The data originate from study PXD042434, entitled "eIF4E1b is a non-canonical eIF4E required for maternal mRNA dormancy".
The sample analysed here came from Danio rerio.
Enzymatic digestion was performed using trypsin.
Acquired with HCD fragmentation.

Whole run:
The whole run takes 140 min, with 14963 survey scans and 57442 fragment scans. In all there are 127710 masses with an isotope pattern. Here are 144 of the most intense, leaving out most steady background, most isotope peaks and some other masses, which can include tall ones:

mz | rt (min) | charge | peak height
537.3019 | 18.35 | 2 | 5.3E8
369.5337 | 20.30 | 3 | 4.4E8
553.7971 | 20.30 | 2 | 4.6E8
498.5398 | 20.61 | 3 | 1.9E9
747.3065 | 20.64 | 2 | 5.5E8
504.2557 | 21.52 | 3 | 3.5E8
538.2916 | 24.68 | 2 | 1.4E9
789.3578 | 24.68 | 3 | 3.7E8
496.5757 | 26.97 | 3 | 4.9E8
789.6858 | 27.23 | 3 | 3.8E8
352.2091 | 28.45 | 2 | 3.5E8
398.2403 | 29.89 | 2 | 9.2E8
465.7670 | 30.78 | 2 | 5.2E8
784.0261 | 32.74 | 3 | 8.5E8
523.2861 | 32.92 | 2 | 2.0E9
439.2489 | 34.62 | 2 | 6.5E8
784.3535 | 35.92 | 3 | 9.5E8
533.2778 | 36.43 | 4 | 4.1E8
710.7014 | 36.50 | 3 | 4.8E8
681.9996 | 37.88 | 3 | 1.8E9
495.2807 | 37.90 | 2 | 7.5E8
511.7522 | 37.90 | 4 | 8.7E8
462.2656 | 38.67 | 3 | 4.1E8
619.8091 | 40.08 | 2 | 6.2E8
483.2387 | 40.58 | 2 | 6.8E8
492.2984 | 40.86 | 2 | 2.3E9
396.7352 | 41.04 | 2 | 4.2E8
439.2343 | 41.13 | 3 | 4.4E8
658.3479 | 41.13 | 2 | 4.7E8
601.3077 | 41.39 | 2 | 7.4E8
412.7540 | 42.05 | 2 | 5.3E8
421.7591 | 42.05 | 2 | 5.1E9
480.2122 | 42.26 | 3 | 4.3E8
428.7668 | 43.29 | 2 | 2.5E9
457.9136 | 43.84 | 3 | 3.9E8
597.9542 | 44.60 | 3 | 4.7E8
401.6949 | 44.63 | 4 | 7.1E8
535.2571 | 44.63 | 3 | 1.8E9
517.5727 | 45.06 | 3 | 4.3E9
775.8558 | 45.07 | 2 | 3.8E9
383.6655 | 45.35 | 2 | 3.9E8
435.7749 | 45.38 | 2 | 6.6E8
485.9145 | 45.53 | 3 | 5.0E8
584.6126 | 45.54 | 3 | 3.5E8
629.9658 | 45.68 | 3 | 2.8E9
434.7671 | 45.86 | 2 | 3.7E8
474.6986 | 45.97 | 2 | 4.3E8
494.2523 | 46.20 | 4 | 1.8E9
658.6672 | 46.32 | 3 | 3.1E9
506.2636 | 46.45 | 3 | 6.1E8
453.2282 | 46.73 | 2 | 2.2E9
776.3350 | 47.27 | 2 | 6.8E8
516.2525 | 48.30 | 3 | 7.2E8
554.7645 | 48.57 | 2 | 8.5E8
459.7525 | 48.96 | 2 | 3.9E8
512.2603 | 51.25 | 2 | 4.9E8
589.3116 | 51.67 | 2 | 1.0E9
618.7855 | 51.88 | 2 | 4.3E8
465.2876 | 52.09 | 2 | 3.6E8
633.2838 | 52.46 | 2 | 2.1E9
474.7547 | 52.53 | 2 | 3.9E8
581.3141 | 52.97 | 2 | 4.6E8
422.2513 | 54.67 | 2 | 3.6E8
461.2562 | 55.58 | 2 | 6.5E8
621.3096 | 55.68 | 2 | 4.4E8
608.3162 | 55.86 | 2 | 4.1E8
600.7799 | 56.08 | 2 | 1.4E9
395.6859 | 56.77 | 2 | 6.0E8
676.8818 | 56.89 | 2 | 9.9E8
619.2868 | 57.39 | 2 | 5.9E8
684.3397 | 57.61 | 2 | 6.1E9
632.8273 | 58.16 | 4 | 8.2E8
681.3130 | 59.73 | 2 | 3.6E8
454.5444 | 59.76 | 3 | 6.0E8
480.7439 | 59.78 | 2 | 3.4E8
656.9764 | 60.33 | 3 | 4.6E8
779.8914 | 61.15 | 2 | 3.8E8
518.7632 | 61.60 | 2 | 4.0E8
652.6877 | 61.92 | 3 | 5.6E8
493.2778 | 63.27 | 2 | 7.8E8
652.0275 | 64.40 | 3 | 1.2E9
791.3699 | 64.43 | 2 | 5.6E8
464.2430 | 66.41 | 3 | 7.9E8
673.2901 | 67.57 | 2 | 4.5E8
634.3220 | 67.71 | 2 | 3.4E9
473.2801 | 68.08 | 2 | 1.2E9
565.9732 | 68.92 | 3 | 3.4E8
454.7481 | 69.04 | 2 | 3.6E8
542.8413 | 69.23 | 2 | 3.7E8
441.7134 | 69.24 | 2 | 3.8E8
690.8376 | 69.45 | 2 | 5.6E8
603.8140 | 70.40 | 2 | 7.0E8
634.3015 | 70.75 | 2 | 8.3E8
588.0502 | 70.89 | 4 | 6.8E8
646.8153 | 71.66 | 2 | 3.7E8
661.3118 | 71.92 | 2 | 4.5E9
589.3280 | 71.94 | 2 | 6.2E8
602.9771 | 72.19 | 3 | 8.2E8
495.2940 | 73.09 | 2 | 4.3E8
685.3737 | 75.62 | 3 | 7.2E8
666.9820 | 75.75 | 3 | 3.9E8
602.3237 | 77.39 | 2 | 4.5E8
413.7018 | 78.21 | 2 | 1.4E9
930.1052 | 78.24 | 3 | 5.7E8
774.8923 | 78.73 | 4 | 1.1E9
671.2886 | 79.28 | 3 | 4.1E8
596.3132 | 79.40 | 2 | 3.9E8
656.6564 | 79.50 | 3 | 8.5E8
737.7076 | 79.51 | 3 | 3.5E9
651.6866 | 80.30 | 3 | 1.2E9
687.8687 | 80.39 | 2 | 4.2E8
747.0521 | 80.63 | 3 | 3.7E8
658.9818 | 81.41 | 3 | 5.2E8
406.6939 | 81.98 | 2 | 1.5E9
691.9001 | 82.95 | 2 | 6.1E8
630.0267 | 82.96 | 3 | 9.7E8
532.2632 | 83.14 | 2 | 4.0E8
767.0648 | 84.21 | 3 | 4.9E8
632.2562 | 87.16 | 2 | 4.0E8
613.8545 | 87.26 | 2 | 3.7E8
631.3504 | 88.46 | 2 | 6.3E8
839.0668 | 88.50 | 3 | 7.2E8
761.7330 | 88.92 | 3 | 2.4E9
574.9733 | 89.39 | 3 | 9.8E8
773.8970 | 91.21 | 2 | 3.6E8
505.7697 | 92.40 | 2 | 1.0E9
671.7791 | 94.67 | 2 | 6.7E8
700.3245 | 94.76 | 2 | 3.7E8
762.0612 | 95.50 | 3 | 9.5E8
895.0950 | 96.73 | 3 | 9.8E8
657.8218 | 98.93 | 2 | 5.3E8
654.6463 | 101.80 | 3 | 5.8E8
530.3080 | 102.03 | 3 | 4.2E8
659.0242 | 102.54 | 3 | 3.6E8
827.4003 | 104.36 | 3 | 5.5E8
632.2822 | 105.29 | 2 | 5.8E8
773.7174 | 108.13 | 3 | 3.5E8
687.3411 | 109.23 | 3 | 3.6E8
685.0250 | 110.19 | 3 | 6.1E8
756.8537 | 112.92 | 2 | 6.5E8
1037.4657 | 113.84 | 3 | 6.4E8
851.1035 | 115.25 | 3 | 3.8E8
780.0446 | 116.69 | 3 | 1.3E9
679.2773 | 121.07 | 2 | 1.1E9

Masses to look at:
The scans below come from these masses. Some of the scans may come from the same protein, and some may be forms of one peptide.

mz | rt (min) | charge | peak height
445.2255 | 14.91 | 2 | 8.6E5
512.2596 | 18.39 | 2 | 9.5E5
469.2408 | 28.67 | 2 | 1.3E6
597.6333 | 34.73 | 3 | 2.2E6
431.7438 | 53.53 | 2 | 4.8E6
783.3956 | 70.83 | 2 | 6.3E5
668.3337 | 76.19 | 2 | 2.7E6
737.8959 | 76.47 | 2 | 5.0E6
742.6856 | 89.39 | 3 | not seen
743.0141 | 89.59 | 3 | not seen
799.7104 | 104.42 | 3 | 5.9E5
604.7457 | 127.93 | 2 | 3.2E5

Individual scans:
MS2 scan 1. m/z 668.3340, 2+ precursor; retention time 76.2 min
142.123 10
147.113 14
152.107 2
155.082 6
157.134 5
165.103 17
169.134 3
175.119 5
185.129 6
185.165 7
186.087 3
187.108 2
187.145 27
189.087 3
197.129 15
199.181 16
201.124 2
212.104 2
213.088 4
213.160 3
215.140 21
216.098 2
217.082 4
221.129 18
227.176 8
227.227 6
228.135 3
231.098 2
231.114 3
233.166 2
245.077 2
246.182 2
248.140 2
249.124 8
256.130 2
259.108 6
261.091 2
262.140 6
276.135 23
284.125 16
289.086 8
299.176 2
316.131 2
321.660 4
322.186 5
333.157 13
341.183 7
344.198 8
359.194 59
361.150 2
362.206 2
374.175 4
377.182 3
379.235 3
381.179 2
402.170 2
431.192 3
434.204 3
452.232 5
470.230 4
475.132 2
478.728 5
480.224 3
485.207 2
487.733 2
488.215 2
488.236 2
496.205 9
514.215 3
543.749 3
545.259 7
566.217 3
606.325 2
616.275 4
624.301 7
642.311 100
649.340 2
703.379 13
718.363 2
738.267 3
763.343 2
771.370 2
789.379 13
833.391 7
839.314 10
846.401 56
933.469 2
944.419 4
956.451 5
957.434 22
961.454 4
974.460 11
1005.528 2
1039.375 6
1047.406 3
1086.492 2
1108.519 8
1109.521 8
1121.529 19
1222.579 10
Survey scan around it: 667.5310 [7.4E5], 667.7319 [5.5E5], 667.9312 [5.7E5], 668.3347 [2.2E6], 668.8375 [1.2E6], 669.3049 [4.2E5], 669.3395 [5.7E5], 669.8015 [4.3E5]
Best match: ITFQGFPGEPDK (99%)
From: Aminoacyl tRNA synthase complex-interacting multifunctional protein 1a (aimp1a, Q0P3U2)
Identified fragments:
y1: 147.113
internal-PG: 155.082
internal-QG: 186.087
a2: 187.145
b2-H2O: 197.129
internal-PD: 213.088
b2: 215.140
internal-TF-CO: 221.129
internal-TF-H2O: 231.114
internal-FQ-CO: 248.140
internal-TF: 249.124
y2: 262.140
internal-FQ: 276.135
internal-PGE: 284.125
y6^2+: 321.660
internal-FQG: 333.157
y3-H2O: 341.183
b3-H2O: 344.198
y3: 359.194
b3: 362.206
internal-TFQ: 377.182
internal-PGEP: 381.179
internal-FPGE: 431.192
internal-TFQG: 434.204
y4-H2O: 470.230
y9-H2O^2+: 478.728
internal-FQGF: 480.224
y9^2+: 487.733
y4: 488.236
internal-PGEPD: 496.205
y5: 545.259
y6-H2O: 624.301
y6: 642.311
y7-H2O: 771.370
y7: 789.379
y8: 846.401
y9-H2O: 956.451
y9-NH3: 957.434
y9: 974.460
y10: 1121.529
y11: 1222.579
Likely co-fragmented peptide: ILFQDDDEIVK, 2+, precursor 667.85. Ions: b2 227.176, y2 246.182, y6 718.363, y7 833.391, y8 961.454, y9 1108.519

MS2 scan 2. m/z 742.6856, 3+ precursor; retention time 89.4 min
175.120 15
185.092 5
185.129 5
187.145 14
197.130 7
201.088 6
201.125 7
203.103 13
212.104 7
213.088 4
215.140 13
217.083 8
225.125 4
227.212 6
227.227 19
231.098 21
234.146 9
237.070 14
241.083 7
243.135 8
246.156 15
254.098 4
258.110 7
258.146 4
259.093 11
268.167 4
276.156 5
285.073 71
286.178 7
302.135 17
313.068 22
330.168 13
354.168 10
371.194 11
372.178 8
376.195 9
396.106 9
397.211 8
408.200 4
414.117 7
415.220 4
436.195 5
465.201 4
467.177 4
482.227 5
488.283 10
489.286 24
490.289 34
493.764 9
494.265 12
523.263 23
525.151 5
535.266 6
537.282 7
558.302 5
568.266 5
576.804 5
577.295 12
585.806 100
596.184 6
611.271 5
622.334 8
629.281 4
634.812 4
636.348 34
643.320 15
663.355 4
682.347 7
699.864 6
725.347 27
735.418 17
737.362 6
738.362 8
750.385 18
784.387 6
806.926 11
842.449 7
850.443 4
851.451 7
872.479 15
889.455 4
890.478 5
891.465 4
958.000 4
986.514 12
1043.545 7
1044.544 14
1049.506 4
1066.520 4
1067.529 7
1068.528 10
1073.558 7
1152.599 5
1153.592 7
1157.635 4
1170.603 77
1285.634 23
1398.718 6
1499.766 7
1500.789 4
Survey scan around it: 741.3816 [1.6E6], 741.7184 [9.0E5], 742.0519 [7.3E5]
Best match: C[+45.9877]YTEALTLDPSNHVLFSNR (90%)
From: Stress-induced-phosphoprotein 1 (stip1, Q5RKM3)
Identified fragments:
y1: 175.120
internal-PS: 185.092
internal-AL: 185.129
internal-LT-CO: 187.145
internal-LT-H2O: 197.130
internal-EA: 201.088
internal-TE-CO: 203.103
internal-DP: 213.088
internal-LT: 215.140
internal-TE: 231.098
internal-ALT-H2O: 268.167
a2: 285.073
internal-ALT: 286.178
internal-TEA: 302.135
b2: 313.068
internal-TLD: 330.168
y3: 376.195
b3-H2O: 396.106
b3: 414.117
internal-TEAL: 415.220
internal-PSNH: 436.195
internal-YTEA: 465.201
y8^2+: 493.764
y4: 523.263
b4-H2O: 525.151
internal-PSNHV: 535.266
y9^2+: 537.282
y10-H2O^2+: 576.804
y10-NH3^2+: 577.295
y10^2+: 585.806
b5-H2O: 596.184
y11-NH3^2+: 634.812
y5: 636.348
y11^2+: 643.320
y12^2+: 699.864
y6: 735.418
y13^2+: 750.385
y14^2+: 806.926
y15^2+: 842.449
y7: 872.479
y8: 986.514
y9: 1073.558
y10-H2O: 1152.599
y10-NH3: 1153.592
y10: 1170.603
y11: 1285.634
y12: 1398.718
y13: 1499.766

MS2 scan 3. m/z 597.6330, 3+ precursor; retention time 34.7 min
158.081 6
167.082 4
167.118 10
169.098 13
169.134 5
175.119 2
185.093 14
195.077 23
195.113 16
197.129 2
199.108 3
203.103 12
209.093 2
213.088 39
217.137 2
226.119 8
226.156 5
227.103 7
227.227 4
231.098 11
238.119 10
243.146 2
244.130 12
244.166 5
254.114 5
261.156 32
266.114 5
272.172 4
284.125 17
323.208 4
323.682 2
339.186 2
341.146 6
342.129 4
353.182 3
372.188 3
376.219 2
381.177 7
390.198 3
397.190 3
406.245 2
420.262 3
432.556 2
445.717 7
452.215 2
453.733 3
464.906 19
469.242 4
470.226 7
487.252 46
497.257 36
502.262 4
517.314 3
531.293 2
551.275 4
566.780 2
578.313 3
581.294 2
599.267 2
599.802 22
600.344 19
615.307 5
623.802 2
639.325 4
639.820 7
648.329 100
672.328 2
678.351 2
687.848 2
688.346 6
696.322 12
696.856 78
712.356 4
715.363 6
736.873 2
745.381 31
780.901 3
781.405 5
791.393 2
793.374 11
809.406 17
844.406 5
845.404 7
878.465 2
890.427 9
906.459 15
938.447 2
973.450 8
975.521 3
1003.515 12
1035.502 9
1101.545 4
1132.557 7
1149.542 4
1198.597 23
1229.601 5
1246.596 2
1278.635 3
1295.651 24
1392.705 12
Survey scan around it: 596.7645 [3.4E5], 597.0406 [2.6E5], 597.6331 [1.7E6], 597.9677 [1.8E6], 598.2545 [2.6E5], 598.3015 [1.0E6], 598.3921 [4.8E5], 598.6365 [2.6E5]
Best match: ETAPPPPKEEDLPENK (99%)
From: Stress-induced-phosphoprotein 1 (stip1, Q5RKM3)
Identified fragments:
internal-PP-CO: 167.118
internal-AP: 169.098
internal-PP: 195.113
internal-PE-CO: 199.108
a2: 203.103
internal-PE-H2O: 209.093
b2-H2O: 213.088
internal-PK: 226.156
internal-PE: 227.103
b2: 231.098
y2-H2O: 243.146
y4^2+: 244.130
y2: 261.156
b3-H2O: 284.125
internal-PPK: 323.208
internal-PEN: 341.146
y3-H2O: 372.188
b4-H2O: 381.177
y3: 390.198
internal-PPPK: 420.262
y4-H2O: 469.242
y4-NH3: 470.226
y4: 487.252
y13^3+: 497.257
internal-PPPPK: 517.314
y9^2+: 551.275
internal-PPKEE: 581.294
internal-PKEED: 599.267
y10^2+: 599.802
y11-H2O^2+: 639.325
y11-NH3^2+: 639.820
y11^2+: 648.329
internal-PPPKEE: 678.351
y12-H2O^2+: 687.848
y12-NH3^2+: 688.346
internal-PPKEED: 696.322
y12^2+: 696.856
internal-PKEEDL: 712.356
y6: 715.363
y13-NH3^2+: 736.873
y13^2+: 745.381
y14^2+: 780.901
y14^2+ iso1: 781.405
y7: 844.406
y8: 973.450
y9: 1101.545
y10: 1198.597
y11-NH3: 1278.635
y11: 1295.651
y12: 1392.705

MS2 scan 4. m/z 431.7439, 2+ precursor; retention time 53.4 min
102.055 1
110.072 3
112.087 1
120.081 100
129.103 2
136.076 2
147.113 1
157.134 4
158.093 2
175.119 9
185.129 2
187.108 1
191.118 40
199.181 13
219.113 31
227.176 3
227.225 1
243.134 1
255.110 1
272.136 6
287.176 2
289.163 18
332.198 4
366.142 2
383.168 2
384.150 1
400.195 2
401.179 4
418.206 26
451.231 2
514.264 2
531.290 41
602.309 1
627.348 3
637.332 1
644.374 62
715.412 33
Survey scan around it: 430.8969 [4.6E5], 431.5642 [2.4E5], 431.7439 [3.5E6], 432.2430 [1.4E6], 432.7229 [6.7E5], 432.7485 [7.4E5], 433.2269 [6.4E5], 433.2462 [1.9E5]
Best match: AFLQANAK (45%)
From: Complement C4-B (c4b, A0AB13A3K7), if the peptide is right
Identified fragments:
imm F: 120.081
y1-H2O: 129.103
y1: 147.113
a2: 191.118
b2: 219.113
b3: 332.198
b5-NH3: 514.264
b5: 531.290
y6-NH3: 627.348
y6: 644.374

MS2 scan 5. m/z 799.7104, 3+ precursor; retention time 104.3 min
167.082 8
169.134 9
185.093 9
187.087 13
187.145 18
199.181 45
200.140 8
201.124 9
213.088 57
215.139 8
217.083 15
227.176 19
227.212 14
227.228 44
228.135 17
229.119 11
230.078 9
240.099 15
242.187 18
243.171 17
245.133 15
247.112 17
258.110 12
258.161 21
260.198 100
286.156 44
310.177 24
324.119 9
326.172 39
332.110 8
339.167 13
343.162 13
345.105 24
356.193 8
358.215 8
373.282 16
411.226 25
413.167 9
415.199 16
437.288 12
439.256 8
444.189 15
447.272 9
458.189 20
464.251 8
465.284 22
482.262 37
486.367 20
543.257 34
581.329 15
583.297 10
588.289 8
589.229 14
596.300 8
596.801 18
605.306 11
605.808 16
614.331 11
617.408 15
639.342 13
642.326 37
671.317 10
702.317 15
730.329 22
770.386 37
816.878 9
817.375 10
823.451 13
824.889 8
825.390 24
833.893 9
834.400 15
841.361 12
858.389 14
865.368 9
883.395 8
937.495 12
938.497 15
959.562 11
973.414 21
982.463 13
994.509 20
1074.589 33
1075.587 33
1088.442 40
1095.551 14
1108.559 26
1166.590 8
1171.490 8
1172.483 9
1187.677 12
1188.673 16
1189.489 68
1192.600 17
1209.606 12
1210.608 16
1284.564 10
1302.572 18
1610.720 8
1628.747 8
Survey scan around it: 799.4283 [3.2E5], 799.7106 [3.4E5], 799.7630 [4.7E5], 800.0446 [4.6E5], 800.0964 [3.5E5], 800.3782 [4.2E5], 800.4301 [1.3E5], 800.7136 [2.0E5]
Best match: VWEQVQPDLLTDDQC[+45.9877]VATYK (90%)
From: Aminoacyl tRNA synthase complex-interacting multifunctional protein 1a (aimp1a, Q0P3U2)
Identified fragments:
a2: 258.161
b2: 286.156
y2: 310.177
internal-PDL: 326.172
internal-TDD: 332.110
internal-QVQ: 356.193
y3: 411.226
b3: 415.199
internal-PDLL: 439.256
internal-WEQ: 444.189
y4-H2O: 464.251
y4: 482.262
b4: 543.257
y5: 581.329
a5: 614.331
b5: 642.326
y6: 730.329
b6: 770.386
y7-NH3: 841.361
y7: 858.389
y8: 973.414
b8: 982.463
y9: 1088.442
b9: 1095.551
y10: 1189.489
y11-H2O: 1284.564
y11: 1302.572
y14-NH3: 1610.720

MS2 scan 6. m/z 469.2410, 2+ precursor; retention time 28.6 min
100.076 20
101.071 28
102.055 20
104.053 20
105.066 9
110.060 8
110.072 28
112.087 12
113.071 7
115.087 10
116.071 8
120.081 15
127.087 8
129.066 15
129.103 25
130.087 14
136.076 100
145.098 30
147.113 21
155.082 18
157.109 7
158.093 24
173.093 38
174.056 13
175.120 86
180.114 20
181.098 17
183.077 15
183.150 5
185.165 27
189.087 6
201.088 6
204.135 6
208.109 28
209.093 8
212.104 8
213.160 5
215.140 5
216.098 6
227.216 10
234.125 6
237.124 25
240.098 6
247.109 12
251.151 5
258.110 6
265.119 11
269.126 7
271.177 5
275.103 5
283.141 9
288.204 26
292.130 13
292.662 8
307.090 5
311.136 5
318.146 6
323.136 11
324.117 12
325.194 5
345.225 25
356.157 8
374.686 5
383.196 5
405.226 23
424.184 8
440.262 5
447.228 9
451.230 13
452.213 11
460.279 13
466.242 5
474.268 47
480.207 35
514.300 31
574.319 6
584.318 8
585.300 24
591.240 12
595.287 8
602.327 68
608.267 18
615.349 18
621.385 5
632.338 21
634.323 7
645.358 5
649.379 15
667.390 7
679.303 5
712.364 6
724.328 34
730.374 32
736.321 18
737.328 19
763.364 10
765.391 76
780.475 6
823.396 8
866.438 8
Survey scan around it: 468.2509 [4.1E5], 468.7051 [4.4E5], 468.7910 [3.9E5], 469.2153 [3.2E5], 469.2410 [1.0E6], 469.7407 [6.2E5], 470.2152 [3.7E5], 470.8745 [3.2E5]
Best match: ATYQEGLR (99%)
From: Stress-induced-phosphoprotein 1 (stip1, Q5RKM3)
Identified fragments:
imm Q: 101.071
imm E: 102.055
imm R-NH3: 112.087
imm Y: 136.076
a2: 145.098
b2-H2O: 155.082
y1-H2O: 157.109
y1-NH3: 158.093
b2: 173.093
y1: 175.120
y2-NH3: 271.177
y2: 288.204
y5-H2O^2+: 292.662
b3-H2O: 318.146
y3: 345.225
y6-NH3^2+: 374.686
y6^2+: 383.196
y4: 474.268
y5-H2O: 584.318
y5-NH3: 585.300
y5: 602.327
b7: 763.364
y6: 765.391
y7: 866.438

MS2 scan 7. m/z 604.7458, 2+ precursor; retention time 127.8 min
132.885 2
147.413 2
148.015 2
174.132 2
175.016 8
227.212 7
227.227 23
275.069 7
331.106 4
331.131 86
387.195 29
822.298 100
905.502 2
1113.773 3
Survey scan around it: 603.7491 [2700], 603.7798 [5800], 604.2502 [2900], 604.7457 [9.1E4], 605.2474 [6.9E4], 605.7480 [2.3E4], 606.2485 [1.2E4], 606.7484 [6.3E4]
Best match: unassigned

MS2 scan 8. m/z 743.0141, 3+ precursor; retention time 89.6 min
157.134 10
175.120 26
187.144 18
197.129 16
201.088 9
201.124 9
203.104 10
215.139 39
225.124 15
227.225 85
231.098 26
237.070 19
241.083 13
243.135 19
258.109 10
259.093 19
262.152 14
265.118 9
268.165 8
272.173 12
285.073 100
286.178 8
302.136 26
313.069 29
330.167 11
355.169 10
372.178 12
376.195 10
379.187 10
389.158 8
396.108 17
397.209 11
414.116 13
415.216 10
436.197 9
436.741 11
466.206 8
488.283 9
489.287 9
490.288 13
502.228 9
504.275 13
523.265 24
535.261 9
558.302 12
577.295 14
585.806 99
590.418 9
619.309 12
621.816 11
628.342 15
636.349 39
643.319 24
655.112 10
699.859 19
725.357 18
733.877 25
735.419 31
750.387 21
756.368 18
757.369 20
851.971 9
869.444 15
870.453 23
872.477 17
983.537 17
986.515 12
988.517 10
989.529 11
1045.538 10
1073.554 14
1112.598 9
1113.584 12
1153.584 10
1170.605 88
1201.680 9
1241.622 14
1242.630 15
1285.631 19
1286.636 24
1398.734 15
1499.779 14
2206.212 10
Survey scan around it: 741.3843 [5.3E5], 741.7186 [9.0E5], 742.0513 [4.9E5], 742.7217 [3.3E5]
Best match: C[+45.9877]YTEALTLDPSNHVLFSNR isolated at M+1 (90%)
From: Stress-induced-phosphoprotein 1 (stip1, Q5RKM3)
Identified fragments:
y1: 175.120
internal-LT-CO: 187.144
internal-LT-H2O: 197.129
internal-EA: 201.088
internal-TE-CO: 203.104
internal-LT: 215.139
internal-TE: 231.098
internal-YT: 265.118
internal-ALT-H2O: 268.165
a2: 285.073
internal-ALT: 286.178
internal-TEA: 302.136
b2: 313.069
internal-TLD: 330.167
y3: 376.195
b3-H2O: 396.108
b3: 414.116
internal-PSNH: 436.197
y7^2+: 436.741
y4: 523.265
internal-PSNHV: 535.261
y10-NH3^2+: 577.295
y10^2+: 585.806
y5: 636.349
y11^2+: 643.319
y12^2+: 699.859
y6: 735.419
y13^2+: 750.387
y7: 872.477
y8: 986.515
y9: 1073.554
y10-NH3: 1153.584
y10: 1170.605
y11: 1285.631
y11 iso1: 1286.636

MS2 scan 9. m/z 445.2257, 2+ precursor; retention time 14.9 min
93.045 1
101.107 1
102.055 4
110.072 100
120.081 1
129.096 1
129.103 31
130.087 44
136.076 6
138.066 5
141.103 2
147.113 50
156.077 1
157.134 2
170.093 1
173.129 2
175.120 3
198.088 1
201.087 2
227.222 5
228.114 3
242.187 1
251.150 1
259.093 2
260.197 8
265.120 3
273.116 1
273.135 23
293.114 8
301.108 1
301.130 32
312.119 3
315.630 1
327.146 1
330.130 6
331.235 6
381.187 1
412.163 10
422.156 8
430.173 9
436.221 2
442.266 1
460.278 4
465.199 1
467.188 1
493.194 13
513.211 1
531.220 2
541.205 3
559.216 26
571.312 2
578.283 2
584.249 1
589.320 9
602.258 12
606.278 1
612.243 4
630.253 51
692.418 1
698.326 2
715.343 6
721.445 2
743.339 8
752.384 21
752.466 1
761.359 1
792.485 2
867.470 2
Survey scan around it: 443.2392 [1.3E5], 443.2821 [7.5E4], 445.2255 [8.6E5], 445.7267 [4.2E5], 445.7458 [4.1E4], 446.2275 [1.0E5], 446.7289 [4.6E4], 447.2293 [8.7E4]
Best match: HYEEAIK (99%)
From: Stress-induced-phosphoprotein 1 (stip1, Q5RKM3)
Identified fragments:
imm K: 101.107
imm E: 102.055
imm H: 110.072
y1-H2O: 129.103
y1-NH3: 130.087
imm Y: 136.076
y1: 147.113
internal-EA: 201.087
y2-H2O: 242.187
internal-EE: 259.093
y2: 260.197
internal-YE-CO: 265.120
a2: 273.135
internal-YE: 293.114
b2: 301.130
internal-EEA-H2O: 312.119
b5^2+: 315.630
internal-EEA: 330.130
y3: 331.235
b3-H2O: 412.163
internal-YEE: 422.156
b3: 430.173
precursor-H2O^2+: 436.221
y4-H2O: 442.266
y4: 460.278
internal-YEEA: 493.194
a4: 531.220
b4-H2O: 541.205
b4: 559.216
y5-H2O: 571.312
y5: 589.320
a5: 602.258
b5-H2O: 612.243
b5: 630.253
a6: 715.343
b6: 743.339
y6: 752.384

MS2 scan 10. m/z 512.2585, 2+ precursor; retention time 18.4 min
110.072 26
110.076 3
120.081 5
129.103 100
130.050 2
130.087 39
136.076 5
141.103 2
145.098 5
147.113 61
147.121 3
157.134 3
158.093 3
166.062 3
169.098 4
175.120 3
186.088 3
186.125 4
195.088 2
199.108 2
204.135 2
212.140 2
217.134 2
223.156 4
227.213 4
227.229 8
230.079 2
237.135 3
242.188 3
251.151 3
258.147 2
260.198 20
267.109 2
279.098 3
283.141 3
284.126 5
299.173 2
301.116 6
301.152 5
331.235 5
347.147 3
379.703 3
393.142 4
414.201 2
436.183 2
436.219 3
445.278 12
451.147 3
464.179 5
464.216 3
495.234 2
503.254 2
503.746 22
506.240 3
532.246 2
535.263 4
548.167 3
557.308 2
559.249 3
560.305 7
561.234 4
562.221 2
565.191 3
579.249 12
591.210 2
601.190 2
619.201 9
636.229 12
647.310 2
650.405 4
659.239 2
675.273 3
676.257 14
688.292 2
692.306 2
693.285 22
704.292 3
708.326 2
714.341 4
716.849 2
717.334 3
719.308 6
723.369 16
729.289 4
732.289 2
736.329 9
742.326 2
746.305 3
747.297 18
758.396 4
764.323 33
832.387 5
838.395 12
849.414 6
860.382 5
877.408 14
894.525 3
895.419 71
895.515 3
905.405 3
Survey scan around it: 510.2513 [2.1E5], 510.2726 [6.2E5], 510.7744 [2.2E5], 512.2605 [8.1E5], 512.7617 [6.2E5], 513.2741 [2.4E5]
Best match: KGDYDNALK (99%)
From: Stress-induced-phosphoprotein 1 (stip1, Q5RKM3)
Identified fragments:
y1-H2O: 129.103
y1-NH3: 130.087
imm Y: 136.076
y1: 147.113
internal-NA-CO: 158.093
b2-NH3: 169.098
internal-NA: 186.088
b2: 186.125
internal-DN: 230.079
y2-H2O: 242.188
y2: 260.198
internal-DY: 279.098
b3-H2O: 283.141
b3-NH3: 284.126
internal-NAL: 299.173
internal-DNA: 301.116
b3: 301.152
y3: 331.235
b6^2+: 347.147
internal-YDN: 393.142
internal-DNAL: 414.201
a4: 436.219
y4: 445.278
internal-GDYD: 451.147
internal-YDNA: 464.179
b4: 464.216
precursor-H2O^2+: 503.254
precursor-NH3^2+: 503.746
y5: 560.305
b5-H2O: 561.234
b5-NH3: 562.221
b6-H2O: 675.273
b6-NH3: 676.257
b6: 693.285
y6: 723.369
a7: 736.329
b7-NH3: 747.297
b7: 764.323
y7: 838.395
a8: 849.414
b8-NH3: 860.382
b8: 877.408
y8: 895.419

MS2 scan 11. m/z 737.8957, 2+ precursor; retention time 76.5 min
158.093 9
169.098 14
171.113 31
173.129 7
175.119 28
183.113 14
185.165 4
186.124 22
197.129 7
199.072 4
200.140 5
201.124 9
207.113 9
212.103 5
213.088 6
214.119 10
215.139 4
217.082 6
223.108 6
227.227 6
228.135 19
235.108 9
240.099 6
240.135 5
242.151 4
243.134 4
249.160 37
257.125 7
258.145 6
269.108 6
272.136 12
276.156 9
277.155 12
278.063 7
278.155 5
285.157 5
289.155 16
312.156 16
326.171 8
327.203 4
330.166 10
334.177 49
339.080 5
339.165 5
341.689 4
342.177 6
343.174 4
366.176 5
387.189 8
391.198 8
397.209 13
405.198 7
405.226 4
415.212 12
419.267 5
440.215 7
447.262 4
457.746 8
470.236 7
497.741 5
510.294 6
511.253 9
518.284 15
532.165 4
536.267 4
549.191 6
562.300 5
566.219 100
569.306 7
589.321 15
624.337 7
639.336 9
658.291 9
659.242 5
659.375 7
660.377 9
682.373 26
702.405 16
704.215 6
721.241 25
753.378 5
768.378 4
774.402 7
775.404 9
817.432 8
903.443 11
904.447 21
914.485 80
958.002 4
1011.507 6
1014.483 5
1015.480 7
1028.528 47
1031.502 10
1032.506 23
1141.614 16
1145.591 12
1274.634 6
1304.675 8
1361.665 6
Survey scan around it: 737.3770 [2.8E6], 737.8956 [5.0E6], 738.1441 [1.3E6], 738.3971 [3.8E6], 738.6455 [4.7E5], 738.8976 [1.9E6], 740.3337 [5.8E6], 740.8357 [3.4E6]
Best match: VAYINPDLALEEK (99%)
From: Stress-induced-phosphoprotein 1 (stip1, Q5RKM3)
Identified fragments:
b2: 171.113
y2-H2O: 258.145
y2: 276.156
internal-PDL: 326.171
b3: 334.177
y3-H2O: 387.189
internal-YIN: 391.198
internal-PDLA: 397.209
y3: 405.198
a4: 419.267
internal-INPD: 440.215
b4: 447.262
y8^2+: 457.746
internal-PDLAL: 510.294
y4: 518.284
y10-H2O^2+: 562.300
y5: 589.321
internal-PDLALE: 639.336
y6: 702.405
y7: 817.432
y8: 914.485
y9-NH3: 1011.507
y9: 1028.528
y10: 1141.614
y11: 1304.675

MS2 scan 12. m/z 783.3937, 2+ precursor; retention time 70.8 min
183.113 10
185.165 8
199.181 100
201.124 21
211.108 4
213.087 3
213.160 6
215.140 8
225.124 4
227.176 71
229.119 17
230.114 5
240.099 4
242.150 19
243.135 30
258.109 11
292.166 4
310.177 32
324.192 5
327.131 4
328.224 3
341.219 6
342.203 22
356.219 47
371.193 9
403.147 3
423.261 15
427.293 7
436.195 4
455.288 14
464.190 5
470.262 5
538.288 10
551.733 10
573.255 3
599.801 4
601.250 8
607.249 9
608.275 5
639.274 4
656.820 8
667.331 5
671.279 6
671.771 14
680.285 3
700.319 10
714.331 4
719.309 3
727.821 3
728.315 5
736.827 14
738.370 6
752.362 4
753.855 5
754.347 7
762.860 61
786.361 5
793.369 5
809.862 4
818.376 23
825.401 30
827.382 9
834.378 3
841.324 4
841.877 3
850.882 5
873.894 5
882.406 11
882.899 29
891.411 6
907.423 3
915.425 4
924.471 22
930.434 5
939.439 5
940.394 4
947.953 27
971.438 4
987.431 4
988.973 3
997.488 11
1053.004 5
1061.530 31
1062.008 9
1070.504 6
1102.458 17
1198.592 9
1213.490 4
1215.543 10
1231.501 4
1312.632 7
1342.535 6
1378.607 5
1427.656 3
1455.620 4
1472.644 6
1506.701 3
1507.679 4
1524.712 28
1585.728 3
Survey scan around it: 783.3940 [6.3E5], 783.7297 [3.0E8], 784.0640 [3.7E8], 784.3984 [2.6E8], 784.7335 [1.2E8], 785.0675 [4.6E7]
Best match: unidentified

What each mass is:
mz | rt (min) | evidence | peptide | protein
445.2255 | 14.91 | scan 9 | HYEEAIK | stip1
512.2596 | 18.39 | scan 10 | KGDYDNALK | stip1
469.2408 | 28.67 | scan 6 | ATYQEGLR | stip1
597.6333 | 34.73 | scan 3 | ETAPPPPKEEDLPENK | stip1
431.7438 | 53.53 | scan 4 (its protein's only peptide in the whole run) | AFLQANAK (only a guess) | c4b, if the peptide is right (rests on one peptide)
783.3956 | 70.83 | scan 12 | no label | -
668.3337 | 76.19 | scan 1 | ITFQGFPGEPDK | aimp1a
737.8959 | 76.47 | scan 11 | VAYINPDLALEEK | stip1
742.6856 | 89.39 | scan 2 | C[+45.9877]YTEALTLDPSNHVLFSNR | stip1
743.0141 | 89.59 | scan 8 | C[+45.9877]YTEALTLDPSNHVLFSNR isolated at M+1 | stip1
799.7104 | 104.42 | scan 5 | VWEQVQPDLLTDDQC[+45.9877]VATYK | aimp1a
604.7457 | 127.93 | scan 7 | no label | -

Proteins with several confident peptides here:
- Scans 1 and 5: 2 peptides of Aminoacyl tRNA synthase complex-interacting multifunctional protein 1a (aimp1a, Q0P3U2). These scans cover residues 254-265 and 273-292 of its 315 residues.
- Scans 2, 3, 6, 8, 9, 10 and 11: 6 peptides of Stress-induced-phosphoprotein 1 (stip1, Q5RKM3). These scans cover residues 26-44, 51-59, 93-100, 206-221, 246-252 and 351-363 of its 542 residues.